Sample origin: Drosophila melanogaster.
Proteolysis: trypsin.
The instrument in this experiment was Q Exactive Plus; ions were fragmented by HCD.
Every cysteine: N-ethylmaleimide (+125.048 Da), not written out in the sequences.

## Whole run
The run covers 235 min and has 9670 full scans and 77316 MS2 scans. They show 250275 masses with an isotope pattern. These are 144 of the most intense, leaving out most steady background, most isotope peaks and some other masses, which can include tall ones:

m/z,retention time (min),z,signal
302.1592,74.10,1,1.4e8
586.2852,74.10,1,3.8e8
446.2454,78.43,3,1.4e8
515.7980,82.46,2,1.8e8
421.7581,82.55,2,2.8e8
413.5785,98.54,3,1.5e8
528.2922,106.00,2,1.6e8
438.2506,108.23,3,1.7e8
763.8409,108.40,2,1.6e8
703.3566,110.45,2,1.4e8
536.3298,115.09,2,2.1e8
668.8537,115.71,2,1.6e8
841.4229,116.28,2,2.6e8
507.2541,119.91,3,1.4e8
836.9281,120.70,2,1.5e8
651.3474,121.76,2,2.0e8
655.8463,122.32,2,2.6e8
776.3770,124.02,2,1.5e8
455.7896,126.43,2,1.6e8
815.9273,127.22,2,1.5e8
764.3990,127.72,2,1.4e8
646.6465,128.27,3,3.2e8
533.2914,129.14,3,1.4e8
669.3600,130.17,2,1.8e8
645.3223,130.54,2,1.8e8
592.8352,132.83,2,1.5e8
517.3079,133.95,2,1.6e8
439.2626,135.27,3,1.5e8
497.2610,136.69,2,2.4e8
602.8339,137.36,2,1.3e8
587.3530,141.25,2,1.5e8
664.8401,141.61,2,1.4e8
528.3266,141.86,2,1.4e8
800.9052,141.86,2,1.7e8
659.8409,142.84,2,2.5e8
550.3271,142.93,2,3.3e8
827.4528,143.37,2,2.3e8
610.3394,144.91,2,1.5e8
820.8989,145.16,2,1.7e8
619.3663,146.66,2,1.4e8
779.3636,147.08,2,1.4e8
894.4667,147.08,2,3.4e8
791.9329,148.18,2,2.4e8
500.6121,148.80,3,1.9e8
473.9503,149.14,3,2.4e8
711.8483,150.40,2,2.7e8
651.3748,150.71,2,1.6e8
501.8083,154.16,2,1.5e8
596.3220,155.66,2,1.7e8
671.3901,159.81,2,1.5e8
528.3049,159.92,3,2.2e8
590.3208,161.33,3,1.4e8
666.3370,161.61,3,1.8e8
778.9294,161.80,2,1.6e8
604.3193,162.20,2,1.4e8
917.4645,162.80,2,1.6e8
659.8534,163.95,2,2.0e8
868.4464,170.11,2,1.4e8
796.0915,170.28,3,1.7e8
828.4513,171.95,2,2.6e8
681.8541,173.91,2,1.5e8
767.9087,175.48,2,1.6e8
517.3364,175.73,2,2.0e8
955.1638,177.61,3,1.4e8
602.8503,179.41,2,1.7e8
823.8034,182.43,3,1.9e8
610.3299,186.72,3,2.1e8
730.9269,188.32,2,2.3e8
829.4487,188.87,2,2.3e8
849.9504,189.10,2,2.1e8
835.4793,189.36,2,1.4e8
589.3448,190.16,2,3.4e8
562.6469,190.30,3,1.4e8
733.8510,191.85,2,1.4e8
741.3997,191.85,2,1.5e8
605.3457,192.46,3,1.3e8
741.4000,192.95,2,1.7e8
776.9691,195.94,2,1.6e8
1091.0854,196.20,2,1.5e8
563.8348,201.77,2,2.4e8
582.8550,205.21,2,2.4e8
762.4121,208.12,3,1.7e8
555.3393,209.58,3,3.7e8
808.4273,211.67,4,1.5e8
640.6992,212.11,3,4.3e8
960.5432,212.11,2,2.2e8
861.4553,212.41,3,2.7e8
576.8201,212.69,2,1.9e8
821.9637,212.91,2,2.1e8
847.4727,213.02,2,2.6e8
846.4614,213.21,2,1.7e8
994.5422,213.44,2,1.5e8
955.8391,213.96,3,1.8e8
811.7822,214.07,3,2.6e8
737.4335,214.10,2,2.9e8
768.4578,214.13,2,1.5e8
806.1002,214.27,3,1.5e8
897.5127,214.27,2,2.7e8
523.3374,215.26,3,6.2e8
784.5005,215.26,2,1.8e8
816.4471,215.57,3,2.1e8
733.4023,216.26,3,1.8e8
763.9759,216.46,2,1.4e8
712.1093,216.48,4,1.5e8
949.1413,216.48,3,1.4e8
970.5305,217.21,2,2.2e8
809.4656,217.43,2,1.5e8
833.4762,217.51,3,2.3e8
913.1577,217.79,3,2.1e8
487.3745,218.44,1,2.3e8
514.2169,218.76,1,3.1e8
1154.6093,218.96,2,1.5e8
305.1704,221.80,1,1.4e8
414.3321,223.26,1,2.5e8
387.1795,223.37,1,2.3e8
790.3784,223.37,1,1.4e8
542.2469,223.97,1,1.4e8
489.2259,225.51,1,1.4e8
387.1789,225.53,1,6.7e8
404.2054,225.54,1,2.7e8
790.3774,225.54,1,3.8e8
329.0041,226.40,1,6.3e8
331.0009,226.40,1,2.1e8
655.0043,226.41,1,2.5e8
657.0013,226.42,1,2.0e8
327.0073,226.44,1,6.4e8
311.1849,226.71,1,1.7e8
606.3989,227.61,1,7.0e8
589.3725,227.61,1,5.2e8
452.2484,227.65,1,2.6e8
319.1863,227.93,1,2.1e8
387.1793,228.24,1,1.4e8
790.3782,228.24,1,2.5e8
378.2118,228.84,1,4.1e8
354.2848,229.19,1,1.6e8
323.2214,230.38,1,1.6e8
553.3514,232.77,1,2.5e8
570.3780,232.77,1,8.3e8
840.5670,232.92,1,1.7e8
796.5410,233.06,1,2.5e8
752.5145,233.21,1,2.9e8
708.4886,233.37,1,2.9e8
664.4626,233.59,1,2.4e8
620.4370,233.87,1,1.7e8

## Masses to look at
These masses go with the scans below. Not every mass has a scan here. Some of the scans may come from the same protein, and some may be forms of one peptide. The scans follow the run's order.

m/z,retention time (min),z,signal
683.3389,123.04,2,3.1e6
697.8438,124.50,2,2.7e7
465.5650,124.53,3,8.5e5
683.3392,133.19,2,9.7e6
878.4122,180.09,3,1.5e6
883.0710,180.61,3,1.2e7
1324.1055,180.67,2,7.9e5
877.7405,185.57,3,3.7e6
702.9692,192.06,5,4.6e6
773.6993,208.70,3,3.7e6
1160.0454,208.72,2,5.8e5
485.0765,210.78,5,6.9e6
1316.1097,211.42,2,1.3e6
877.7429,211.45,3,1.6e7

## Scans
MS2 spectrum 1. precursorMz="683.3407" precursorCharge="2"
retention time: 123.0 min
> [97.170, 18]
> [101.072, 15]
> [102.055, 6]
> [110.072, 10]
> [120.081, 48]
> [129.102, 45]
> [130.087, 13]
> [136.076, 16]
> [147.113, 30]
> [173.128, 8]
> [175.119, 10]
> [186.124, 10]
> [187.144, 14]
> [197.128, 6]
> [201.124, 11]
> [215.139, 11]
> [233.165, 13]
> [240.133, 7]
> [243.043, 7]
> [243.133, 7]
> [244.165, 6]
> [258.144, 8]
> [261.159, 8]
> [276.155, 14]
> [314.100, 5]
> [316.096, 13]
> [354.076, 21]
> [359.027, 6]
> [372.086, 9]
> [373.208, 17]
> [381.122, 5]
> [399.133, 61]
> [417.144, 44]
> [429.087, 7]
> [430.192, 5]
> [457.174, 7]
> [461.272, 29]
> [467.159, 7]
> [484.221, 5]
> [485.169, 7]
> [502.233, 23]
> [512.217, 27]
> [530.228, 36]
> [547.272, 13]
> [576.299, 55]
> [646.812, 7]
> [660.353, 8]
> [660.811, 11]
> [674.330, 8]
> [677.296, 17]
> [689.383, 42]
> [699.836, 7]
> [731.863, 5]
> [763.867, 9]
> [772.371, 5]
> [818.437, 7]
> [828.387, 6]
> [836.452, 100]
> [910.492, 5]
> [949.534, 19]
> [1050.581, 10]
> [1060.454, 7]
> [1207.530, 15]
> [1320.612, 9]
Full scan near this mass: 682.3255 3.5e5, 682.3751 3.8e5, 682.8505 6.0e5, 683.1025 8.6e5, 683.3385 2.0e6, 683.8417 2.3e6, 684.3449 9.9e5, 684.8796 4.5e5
Sequence: CSTIFIN[+0.9840]GKEK (0.99)
Source protein: Sodium/potassium-transporting ATPase subunit alpha (Atpalpha, P13607)
Marked peaks: y_1 147.113, y_2 276.155, y_4 461.272, y_5 576.299, y_6 689.383, y_7 836.452, y_8 949.534, y_9 1050.581, b_2 316.096, b_3 417.144, b_4 530.228, b_5 677.296, y_1-H2O 129.102, y_1-NH3 130.087, y_2-H2O 258.144, y_7-H2O 818.437, b_3-H2O 399.133, b_4-H2O 512.217, b_6-H2O 772.371, a_4 502.233, prec-H2O 2+ 674.330, int GK 186.124, int TI-CO 187.144, int TI-H2O 197.128, int TI 215.139, int IF-CO 233.165, int IF 261.159, int N[+0.9840]GKE 430.192, immonium E 102.055, immonium F 120.081

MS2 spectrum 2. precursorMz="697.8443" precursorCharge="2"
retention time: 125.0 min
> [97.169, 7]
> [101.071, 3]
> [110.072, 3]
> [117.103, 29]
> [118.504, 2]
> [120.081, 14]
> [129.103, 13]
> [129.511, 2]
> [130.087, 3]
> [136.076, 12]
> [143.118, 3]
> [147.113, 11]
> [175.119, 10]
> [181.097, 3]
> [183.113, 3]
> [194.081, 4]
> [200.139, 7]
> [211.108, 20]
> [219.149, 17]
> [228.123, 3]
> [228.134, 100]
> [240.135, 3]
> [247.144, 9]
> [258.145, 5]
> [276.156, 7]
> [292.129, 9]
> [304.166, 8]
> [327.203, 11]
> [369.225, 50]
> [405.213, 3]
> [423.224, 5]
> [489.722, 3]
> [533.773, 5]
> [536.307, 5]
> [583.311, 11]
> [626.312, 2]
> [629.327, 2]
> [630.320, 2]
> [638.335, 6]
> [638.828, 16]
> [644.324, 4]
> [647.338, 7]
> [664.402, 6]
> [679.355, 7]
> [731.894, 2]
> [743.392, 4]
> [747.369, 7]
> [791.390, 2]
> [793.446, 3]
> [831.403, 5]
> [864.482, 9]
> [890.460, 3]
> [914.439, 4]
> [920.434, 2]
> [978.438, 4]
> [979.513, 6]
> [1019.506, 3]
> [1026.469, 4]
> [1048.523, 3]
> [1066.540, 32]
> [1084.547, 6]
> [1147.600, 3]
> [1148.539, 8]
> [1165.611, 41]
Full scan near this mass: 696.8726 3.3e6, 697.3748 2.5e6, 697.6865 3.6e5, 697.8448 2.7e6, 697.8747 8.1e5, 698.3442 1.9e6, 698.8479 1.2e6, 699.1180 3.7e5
Sequence: FVGLM[+15.9949]SM[+15.9949]IDPPR (0.99)
Source protein: Sodium/potassium-transporting ATPase subunit alpha (Atpalpha, P13607)
Marked peaks: y_1 175.119, y_3 369.225, y_7 831.403, y_8 978.438, y_8 2+ 489.722, y_10 1148.539, b_2 247.144, b_3 304.166, b_9 1026.469, y_8-CH4SO 914.439, y_10-CH4SO 1084.547, a_2 219.149, immonium F 120.081
Probably co-isolated: VQVSDAEKLFEK, 2+, precursor 696.87. Ions: y_1 147.113, b_2 228.134, y_2 276.156, b_3 327.203, y_3 423.224, y_4 536.307, y_5 664.402, y_6 793.446, y_7 864.482, y_8 979.513, y_9 1066.540, y_10 1165.611

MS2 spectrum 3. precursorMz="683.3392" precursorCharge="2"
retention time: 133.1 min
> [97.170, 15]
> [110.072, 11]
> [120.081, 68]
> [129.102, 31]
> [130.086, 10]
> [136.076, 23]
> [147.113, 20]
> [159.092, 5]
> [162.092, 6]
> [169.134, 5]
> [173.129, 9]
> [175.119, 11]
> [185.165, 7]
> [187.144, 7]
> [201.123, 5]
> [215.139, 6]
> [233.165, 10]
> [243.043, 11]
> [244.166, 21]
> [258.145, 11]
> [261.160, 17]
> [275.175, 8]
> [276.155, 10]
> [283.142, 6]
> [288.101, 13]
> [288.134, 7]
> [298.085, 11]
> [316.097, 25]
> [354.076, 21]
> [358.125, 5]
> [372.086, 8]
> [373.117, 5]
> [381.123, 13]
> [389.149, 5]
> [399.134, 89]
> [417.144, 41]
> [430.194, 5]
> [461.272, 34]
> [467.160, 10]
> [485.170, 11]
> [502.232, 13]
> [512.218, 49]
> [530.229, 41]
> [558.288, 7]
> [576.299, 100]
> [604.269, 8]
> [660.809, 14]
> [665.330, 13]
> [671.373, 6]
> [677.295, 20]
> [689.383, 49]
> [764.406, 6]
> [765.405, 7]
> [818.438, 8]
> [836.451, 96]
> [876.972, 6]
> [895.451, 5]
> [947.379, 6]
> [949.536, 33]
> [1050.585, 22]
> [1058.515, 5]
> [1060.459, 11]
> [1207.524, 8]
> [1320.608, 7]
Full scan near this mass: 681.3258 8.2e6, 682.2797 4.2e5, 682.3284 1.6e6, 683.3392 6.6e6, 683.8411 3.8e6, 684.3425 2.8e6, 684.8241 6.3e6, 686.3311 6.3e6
Same precursor as scan 1, but 10 min later. The peaks in common include that scan's y_1, y_2, y_4, y_5, y_6, y_7, y_8 and y_9.
Sequence: CSTIFIN[+0.9840]GKEK (0.99)
Source protein: Sodium/potassium-transporting ATPase subunit alpha (Atpalpha, P13607)
Marked peaks: y_1 147.113, y_2 276.155, y_4 461.272, y_5 576.299, y_6 689.383, y_7 836.451, y_8 949.536, y_9 1050.585, b_2 316.097, b_3 417.144, b_4 530.229, b_5 677.295, y_1-H2O 129.102, y_1-NH3 130.086, y_2-H2O 258.145, y_5-H2O 558.288, y_6-H2O 671.373, y_7-H2O 818.438, b_2-H2O 298.085, b_3-H2O 399.134, b_4-H2O 512.218, a_2 288.101, a_3 389.149, a_4 502.232, int TI-CO 187.144, int TI 215.139, int IF-CO 233.165, int IF 261.160, int N[+0.9840]GKE 430.194, immonium F 120.081

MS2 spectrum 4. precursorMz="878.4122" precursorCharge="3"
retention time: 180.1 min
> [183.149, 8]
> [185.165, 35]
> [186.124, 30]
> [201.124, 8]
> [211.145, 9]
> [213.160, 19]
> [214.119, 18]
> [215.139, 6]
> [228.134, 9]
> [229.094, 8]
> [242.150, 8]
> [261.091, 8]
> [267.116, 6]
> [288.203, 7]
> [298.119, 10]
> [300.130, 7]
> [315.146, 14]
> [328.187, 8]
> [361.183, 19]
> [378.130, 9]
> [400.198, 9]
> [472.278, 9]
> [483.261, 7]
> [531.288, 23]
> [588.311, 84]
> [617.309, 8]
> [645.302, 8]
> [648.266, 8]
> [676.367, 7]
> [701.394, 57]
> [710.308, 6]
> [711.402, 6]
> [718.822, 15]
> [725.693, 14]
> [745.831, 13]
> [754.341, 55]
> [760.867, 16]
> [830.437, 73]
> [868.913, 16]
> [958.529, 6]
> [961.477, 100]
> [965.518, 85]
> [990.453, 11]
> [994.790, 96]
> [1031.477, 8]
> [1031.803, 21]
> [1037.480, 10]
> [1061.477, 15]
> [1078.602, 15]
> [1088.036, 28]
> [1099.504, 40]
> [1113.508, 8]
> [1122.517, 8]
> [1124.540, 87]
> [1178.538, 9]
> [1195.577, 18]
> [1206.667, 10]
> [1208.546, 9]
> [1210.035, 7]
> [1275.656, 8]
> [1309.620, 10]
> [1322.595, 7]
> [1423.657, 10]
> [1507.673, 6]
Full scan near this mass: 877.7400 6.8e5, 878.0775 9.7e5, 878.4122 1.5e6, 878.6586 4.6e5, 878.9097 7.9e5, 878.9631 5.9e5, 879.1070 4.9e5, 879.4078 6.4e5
Sequence: VLDEEM[+15.9949]KEAFNNAYMELGGLGER picked at isotope +2 (0.99)
Source protein: Sodium/potassium-transporting ATPase subunit alpha (Atpalpha, P13607)
Marked peaks: y_3 361.183, y_5 531.288, y_6 588.311, y_7 701.394, y_8 830.437, y_9 961.477, y_10 1124.540, y_11 1195.577, y_12 1309.620, y_13 1423.657, y_21 2+ 1210.035, b_2 213.160, b_3 328.187, b_8 990.453, b_9 1061.477, b_10 1208.546, b_11 1322.595, b_12 2+ 718.822, b_13 1507.673, b_13 2+ 754.341, b_12-NH3 2+ 710.308, b_13-NH3 2+ 745.831, a_2 185.165, int LGG 228.134, int NN 229.094, int ME 261.091, int NNA 300.130

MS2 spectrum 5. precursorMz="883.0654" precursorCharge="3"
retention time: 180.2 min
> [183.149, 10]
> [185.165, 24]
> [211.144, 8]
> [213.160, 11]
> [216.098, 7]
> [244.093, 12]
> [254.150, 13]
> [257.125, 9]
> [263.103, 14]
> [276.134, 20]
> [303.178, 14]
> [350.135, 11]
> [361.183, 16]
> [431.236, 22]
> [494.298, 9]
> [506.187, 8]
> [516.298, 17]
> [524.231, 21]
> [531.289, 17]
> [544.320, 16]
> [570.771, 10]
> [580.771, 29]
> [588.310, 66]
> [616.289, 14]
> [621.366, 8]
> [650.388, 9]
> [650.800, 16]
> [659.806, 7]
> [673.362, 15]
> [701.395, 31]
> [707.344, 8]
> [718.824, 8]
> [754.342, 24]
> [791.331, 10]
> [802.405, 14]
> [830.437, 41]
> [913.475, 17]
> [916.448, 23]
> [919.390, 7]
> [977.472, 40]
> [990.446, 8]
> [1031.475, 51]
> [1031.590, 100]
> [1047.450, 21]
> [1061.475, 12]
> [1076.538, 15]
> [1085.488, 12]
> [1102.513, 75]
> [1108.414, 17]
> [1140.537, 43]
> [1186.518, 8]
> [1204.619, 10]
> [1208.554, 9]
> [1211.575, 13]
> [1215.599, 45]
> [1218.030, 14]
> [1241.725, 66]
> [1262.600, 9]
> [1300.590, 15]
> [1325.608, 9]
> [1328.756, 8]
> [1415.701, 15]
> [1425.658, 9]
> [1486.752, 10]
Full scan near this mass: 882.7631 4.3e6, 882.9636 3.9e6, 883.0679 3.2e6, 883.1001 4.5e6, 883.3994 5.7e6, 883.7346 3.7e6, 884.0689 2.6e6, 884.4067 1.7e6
Sequence: VLDEEM[+15.9949]KEAFNNAYM[+15.9949]ELGGLGER (0.90)
Source protein: Sodium/potassium-transporting ATPase subunit alpha (Atpalpha, P13607)
Marked peaks: y_3 361.183, y_5 531.289, y_6 588.310, y_7 701.395, y_8 830.437, y_9 977.472, y_10 1140.537, y_10 2+ 570.771, y_11 1211.575, y_12 1325.608, y_18 2+ 1031.475, y_21 2+ 1218.030, b_2 213.160, b_8 990.446, b_9 1061.475, b_10 1208.554, b_12 2+ 718.824, b_13 2+ 754.342, y_9-CH4SO 913.475, y_10-CH4SO 1076.538, a_2 185.165
Probably co-isolated: FQSQDGQQQLASLLADNEELQQR, 3+, precursor 882.76. Ions: b_2 276.134, y_2 303.178, y_3 431.236, y_4 544.320, y_5 673.362, b_7 791.331, y_6 802.405, y_7 916.448, b_8 919.390, b_9 1047.450, y_9 1102.513, y_10 1215.599, y_13 1486.752

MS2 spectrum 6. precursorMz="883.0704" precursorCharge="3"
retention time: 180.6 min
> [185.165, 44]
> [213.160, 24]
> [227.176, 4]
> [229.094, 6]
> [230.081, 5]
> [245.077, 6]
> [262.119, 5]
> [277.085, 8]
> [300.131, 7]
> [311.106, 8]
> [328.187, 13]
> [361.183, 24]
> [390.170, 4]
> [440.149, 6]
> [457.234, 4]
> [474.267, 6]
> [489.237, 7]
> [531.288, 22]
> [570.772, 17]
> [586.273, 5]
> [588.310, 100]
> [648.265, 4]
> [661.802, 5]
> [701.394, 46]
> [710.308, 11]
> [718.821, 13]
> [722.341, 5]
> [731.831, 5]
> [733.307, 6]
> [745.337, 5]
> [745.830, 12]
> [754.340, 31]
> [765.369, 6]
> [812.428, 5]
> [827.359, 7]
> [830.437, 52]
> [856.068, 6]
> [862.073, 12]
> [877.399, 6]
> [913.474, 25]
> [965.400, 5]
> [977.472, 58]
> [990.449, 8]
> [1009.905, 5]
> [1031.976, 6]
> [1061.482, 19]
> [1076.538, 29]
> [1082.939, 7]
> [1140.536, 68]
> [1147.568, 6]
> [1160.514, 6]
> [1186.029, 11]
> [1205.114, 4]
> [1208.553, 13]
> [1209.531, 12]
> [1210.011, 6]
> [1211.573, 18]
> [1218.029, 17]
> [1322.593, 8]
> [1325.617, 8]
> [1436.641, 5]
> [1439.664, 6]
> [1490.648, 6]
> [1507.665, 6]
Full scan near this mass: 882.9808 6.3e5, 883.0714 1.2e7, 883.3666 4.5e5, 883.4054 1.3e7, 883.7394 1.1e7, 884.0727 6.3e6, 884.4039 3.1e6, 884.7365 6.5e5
Same precursor as scan 5 and at about the same time. Shared peaks include scan 5's y_7, y_8, y_9, y_10, y_10 2+, y_11, y_12 and y_21 2+.
Sequence: VLDEEM[+15.9949]KEAFNNAYM[+15.9949]ELGGLGER (0.99)
Source protein: Sodium/potassium-transporting ATPase subunit alpha (Atpalpha, P13607)
Marked peaks: y_3 361.183, y_4 474.267, y_5 531.288, y_6 588.310, y_7 701.394, y_8 830.437, y_9 977.472, y_9 2+ 489.237, y_10 1140.536, y_10 2+ 570.772, y_11 1211.573, y_12 1325.617, y_13 1439.664, y_20 2+ 1160.514, y_21 2+ 1218.029, b_2 213.160, b_3 328.187, b_4 457.234, b_5 586.273, b_6 733.307, b_8 990.449, b_9 1061.482, b_10 1208.553, b_11 1322.593, b_11 2+ 661.802, b_12 1436.641, b_12 2+ 718.821, b_13 1507.665, b_13 2+ 754.340, y_8-H2O 812.428, y_9-CH4SO 913.474, y_10-CH4SO 1076.538, y_11-CH4SO 1147.568, y_21-CH4SO 2+ 1186.029, b_12-NH3 2+ 710.308, b_13-NH3 1490.648, b_13-H2O 2+ 745.337, b_13-NH3 2+ 745.830, b_14-NH3 2+ 827.359, b_16-NH3 2+ 965.400, a_2 185.165, prec-NH3 3+ 877.399, int NN 229.094, int DE 245.077, int FN 262.119, int EM[+15.9949] 277.085, int NNA 300.131, int YM[+15.9949] 311.106, int M[+15.9949]EL 390.170, int YM[+15.9949]E 440.149

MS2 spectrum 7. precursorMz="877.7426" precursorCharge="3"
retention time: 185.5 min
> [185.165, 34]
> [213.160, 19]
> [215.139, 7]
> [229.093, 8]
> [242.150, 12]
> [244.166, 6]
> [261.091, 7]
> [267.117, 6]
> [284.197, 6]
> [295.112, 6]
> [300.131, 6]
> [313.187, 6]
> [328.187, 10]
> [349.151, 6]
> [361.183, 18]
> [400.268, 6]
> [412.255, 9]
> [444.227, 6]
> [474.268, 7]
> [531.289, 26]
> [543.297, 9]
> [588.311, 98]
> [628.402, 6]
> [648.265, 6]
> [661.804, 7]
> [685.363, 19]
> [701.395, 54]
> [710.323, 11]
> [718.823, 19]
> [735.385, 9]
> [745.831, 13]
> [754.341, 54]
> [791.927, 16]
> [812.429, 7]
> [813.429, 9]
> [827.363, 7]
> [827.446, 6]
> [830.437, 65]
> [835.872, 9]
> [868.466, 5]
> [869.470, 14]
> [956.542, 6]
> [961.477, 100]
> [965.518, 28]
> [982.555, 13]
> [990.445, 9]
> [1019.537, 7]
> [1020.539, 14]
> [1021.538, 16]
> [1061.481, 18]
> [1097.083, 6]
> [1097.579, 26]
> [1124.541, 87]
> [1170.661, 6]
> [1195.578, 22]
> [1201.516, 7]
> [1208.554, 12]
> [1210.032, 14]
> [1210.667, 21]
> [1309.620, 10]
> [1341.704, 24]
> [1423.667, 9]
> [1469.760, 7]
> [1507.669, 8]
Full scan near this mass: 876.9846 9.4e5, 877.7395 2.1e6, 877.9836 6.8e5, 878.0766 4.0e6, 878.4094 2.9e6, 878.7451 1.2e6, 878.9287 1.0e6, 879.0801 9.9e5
Relative to scan 5, this peptide measures about 15.97 Da lighter. Recurring here: scan 5's b_10, b_12 2+, b_13 2+, y_3, y_5, y_6, y_7 and y_8. Moved by the same mass, divided by the ion's charge: that scan's y_12 to 1309.620, y_21 2+ to 1210.032.
Sequence: VLDEEM[+15.9949]KEAFNNAYMELGGLGER (0.99)
Source protein: Sodium/potassium-transporting ATPase subunit alpha (Atpalpha, P13607)
Marked peaks: y_3 361.183, y_4 474.268, y_5 531.289, y_6 588.311, y_7 701.395, y_8 830.437, y_9 961.477, y_10 1124.541, y_11 1195.578, y_12 1309.620, y_13 1423.667, y_21 2+ 1210.032, b_2 213.160, b_3 328.187, b_8 990.445, b_9 1061.481, b_10 1208.554, b_11 2+ 661.804, b_12 2+ 718.823, b_13 1507.669, b_13 2+ 754.341, b_14 2+ 835.872, y_8-H2O 812.429, y_21-NH3 2+ 1201.516, b_13-NH3 2+ 745.831, b_14-NH3 2+ 827.363, a_2 185.165, int NN 229.093, int ME 261.091, int YM-CO 267.117, int YM 295.112, int NNA 300.131, int NAY 349.151

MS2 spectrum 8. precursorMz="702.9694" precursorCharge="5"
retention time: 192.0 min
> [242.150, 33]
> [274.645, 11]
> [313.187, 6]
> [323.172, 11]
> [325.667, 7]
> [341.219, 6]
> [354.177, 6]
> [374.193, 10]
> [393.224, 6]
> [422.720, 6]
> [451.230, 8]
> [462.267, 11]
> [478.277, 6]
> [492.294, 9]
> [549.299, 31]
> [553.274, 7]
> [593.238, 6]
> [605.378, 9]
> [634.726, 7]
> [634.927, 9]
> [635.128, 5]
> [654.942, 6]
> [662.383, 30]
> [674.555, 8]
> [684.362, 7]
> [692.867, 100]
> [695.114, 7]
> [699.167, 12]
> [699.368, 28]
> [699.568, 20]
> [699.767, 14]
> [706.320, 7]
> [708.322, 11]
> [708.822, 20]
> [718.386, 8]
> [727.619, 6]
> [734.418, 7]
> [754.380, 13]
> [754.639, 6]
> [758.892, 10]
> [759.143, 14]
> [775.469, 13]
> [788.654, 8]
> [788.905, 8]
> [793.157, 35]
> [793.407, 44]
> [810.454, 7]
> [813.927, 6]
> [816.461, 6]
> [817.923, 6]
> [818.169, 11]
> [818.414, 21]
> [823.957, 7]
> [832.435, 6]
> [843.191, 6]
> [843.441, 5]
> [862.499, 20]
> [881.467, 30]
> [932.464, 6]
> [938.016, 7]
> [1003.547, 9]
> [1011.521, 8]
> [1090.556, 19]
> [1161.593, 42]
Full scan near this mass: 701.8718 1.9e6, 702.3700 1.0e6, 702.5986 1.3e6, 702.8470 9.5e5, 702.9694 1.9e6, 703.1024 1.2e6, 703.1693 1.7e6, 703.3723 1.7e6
Sequence: AAVVHGAELRDVSSDQLDEILRYHTEIVFAR picked at isotope +1 (0.90)
Source protein: Sodium/potassium-transporting ATPase subunit alpha (Atpalpha, P13607)
Marked peaks: y_3 393.224, y_4 492.294, y_5 605.378, y_6 734.418, y_13 2+ 823.957, y_14 2+ 881.467, y_15 2+ 938.016, y_26 3+ 1011.521, b_3 242.150, b_4 341.219, b_5 478.277, b_15 2+ 754.380, b_16 2+ 818.414, b_18 2+ 932.464, prec-H2O 5+ 699.167, prec-NH3 5+ 699.368, prec-NH3 5+ isotope 699.568, prec-NH3 5+ 2nd isotope 699.767

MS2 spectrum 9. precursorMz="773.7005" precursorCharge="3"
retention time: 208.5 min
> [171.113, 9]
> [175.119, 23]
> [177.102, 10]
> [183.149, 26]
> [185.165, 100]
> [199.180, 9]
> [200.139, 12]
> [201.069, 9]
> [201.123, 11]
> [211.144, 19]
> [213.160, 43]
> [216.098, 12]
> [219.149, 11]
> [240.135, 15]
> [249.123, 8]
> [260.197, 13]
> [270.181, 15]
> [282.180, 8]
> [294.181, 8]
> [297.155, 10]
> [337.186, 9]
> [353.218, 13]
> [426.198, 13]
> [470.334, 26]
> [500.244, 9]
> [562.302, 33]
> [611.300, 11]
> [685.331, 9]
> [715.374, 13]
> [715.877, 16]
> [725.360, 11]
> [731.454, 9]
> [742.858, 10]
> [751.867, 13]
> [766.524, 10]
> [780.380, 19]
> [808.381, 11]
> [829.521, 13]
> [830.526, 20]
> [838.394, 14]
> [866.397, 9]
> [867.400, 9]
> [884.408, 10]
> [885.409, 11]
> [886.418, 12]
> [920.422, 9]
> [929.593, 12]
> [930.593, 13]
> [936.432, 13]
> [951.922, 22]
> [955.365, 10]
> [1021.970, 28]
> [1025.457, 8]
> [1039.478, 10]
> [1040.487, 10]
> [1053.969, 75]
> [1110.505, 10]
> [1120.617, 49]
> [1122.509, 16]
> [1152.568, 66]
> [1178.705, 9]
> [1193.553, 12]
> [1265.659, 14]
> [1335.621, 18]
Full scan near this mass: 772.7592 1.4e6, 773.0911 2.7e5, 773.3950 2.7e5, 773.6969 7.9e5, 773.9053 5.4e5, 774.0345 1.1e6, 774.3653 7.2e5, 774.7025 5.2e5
Sequence: VLGFCDFM[+15.9949]LPSDKYPNGFK (0.99)
Source protein: Sodium/potassium-transporting ATPase subunit alpha (Atpalpha, P13607)
Marked peaks: y_2 294.181, y_5 562.302, y_6 725.360, y_10 1152.568, y_11 1265.659, y_13 2+ 780.380, y_15 2+ 951.922, y_16 2+ 1025.457, y_17 2+ 1053.969, y_18 2+ 1110.505, b_2 213.160, b_3 270.181, y_17-CH4SO 2+ 1021.970, a_2 185.165

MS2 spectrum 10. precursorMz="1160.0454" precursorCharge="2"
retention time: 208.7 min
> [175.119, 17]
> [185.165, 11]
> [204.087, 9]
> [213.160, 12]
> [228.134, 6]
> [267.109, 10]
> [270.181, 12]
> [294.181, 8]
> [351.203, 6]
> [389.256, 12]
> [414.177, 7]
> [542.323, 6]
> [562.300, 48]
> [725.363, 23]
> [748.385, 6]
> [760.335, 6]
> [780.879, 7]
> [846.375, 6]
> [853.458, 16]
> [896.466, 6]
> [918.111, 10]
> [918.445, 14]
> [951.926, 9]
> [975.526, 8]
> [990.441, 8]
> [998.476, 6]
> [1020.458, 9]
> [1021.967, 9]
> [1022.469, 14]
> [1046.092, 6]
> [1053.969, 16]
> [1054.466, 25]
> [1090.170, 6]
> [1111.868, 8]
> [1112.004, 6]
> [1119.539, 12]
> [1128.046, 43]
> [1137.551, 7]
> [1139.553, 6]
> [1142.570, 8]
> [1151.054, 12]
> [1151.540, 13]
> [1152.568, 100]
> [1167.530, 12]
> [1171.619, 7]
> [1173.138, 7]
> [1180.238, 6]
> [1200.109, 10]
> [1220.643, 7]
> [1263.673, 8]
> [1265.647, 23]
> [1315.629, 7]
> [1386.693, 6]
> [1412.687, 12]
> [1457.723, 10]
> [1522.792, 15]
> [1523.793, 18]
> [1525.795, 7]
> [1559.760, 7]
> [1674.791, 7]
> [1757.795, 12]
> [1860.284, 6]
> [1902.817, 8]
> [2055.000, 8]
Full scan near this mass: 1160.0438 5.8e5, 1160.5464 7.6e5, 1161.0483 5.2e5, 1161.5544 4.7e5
The same neutral mass as scan 9, in a different charge state and at about the same time. The peaks in common include scan 9's b_3, y_2, y_5, y_6, y_10, y_11, y_15 2+ and y_17 2+.
Sequence: VLGFCDFM[+15.9949]LPSDKYPNGFK (0.99)
Source protein: Sodium/potassium-transporting ATPase subunit alpha (Atpalpha, P13607)
Marked peaks: y_2 294.181, y_3 351.203, y_5 562.300, y_6 725.363, y_7 853.458, y_10 1152.568, y_11 1265.647, y_12 1412.687, y_13 1559.760, y_14 1674.791, y_15 2+ 951.926, y_17 2+ 1053.969, b_2 213.160, b_3 270.181, b_6 760.335, b_9 1167.530, b_14 1757.795, y_17-CH4SO 2+ 1021.967, b_8-CH4SO 990.441, a_2 185.165, prec-CH4SO 2+ 1128.046, prec-NH3 2+ 1151.540, y_17-CH4SO 2+ isotope 1022.469, y_17 2+ isotope 1054.466

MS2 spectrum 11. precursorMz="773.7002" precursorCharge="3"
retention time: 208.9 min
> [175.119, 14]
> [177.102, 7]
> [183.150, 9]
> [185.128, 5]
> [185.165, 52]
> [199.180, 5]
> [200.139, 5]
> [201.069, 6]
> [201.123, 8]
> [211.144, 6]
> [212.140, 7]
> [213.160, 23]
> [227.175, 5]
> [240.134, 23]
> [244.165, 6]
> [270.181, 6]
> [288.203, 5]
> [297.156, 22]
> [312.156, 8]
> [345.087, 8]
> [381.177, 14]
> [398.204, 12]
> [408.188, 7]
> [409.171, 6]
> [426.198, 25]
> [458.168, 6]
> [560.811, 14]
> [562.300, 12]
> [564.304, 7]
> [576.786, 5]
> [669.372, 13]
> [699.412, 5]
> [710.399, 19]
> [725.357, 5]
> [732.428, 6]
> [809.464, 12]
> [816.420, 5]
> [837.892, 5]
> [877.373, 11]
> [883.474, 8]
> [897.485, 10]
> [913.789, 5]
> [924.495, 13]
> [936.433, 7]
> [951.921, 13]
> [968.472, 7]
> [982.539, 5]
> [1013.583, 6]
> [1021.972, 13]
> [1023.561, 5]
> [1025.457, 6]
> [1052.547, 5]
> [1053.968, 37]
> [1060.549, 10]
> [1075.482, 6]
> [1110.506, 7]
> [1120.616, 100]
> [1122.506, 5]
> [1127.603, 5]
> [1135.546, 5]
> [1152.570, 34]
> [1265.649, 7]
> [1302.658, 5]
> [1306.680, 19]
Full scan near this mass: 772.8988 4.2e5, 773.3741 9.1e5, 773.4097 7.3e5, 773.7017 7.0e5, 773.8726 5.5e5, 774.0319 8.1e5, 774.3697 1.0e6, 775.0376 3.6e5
The same precursor as scan 9 and at about the same time. Shared peaks include that scan's y_5, y_6, y_10, y_11, y_15 2+, y_16 2+, y_17 2+ and y_18 2+.
Sequence: VLGFCDFM[+15.9949]LPSDKYPNGFK (0.99)
Source protein: Sodium/potassium-transporting ATPase subunit alpha (Atpalpha, P13607)
Marked peaks: y_5 562.300, y_6 725.357, y_8 968.472, y_10 1152.570, y_10 2+ 576.786, y_11 1265.649, y_14 2+ 837.892, y_15 2+ 951.921, y_16 2+ 1025.457, y_17 2+ 1053.968, y_18 2+ 1110.506, b_2 213.160, b_3 270.181, y_10-NH3 1135.546, y_17-CH4SO 2+ 1021.972, a_2 185.165

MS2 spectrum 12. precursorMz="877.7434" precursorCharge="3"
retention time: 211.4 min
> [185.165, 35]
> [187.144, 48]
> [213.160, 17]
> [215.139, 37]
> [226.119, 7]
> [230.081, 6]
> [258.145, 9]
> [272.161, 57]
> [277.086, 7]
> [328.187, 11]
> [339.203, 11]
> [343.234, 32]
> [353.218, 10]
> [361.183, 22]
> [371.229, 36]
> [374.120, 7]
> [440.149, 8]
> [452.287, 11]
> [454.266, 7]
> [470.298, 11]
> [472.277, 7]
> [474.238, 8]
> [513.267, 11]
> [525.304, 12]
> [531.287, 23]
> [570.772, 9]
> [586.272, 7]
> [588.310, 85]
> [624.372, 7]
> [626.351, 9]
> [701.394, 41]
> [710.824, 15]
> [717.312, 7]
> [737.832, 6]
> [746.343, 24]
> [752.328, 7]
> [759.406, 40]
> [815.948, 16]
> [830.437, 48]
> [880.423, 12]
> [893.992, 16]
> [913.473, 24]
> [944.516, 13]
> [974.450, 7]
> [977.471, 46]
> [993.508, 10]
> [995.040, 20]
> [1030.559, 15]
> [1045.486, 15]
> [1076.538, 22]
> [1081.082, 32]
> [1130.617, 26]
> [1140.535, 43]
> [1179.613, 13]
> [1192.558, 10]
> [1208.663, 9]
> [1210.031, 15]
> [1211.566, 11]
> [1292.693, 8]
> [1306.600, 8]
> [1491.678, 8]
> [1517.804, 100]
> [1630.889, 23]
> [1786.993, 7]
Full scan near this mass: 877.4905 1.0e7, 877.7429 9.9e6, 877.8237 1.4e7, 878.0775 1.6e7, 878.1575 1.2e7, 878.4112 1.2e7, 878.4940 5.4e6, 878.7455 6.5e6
Same precursor as scan 7, but 26 min later. A modification may sit on another residue here, which would move the fragments between the two sites. Shared peaks include scan 7's b_2, b_3, y_3, y_5, y_6, y_7, y_8 and y_21 2+.
Sequence: VLDEEMKEAFNNAYM[+15.9949]ELGGLGER (0.99)
Source protein: Sodium/potassium-transporting ATPase subunit alpha (Atpalpha, P13607)
Marked peaks: y_3 361.183, y_5 531.287, y_6 588.310, y_7 701.394, y_8 830.437, y_9 977.471, y_10 1140.535, y_10 2+ 570.772, y_11 1211.566, y_21 2+ 1210.031, b_2 213.160, b_3 328.187, b_5 586.272, b_6 717.312, b_8 974.450, b_9 1045.486, b_10 1192.558, b_11 1306.600, b_12 2+ 710.824, b_13 1491.678, b_13 2+ 746.343, y_9-CH4SO 913.473, y_10-CH4SO 1076.538, b_13-NH3 2+ 737.832, a_2 185.165, int DEE 374.120, int YM[+15.9949]E 440.149

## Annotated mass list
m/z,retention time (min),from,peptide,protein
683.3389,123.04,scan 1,CSTIFIN[+0.9840]GKEK,Atpalpha
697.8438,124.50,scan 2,FVGLM[+15.9949]SM[+15.9949]IDPPR,Atpalpha
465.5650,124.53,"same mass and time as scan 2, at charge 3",FVGLM[+15.9949]SM[+15.9949]IDPPR,Atpalpha
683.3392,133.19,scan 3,CSTIFIN[+0.9840]GKEK,Atpalpha
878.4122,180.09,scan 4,VLDEEM[+15.9949]KEAFNNAYMELGGLGER picked at isotope +2,Atpalpha
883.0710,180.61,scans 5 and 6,VLDEEM[+15.9949]KEAFNNAYM[+15.9949]ELGGLGER,Atpalpha
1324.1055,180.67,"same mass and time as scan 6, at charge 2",VLDEEM[+15.9949]KEAFNNAYM[+15.9949]ELGGLGER,Atpalpha
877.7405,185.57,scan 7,VLDEEM[+15.9949]KEAFNNAYMELGGLGER,Atpalpha
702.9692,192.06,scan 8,AAVVHGAELRDVSSDQLDEILRYHTEIVFAR picked at isotope +1,Atpalpha
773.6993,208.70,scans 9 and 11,VLGFCDFM[+15.9949]LPSDKYPNGFK,Atpalpha
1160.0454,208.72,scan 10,VLGFCDFM[+15.9949]LPSDKYPNGFK,Atpalpha
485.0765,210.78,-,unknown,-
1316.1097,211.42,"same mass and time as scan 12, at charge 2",VLDEEMKEAFNNAYM[+15.9949]ELGGLGER,Atpalpha
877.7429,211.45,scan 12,VLDEEMKEAFNNAYM[+15.9949]ELGGLGER,Atpalpha

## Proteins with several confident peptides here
- Scans 1, 2, 3, 4, 5, 6, 7, 8, 9, 10, 11 and 12: 5 peptides of Sodium/potassium-transporting ATPase subunit alpha (Atpalpha, P13607). These scans cover residues 536-588, 603-614 and 680-710 of its 1041 residues.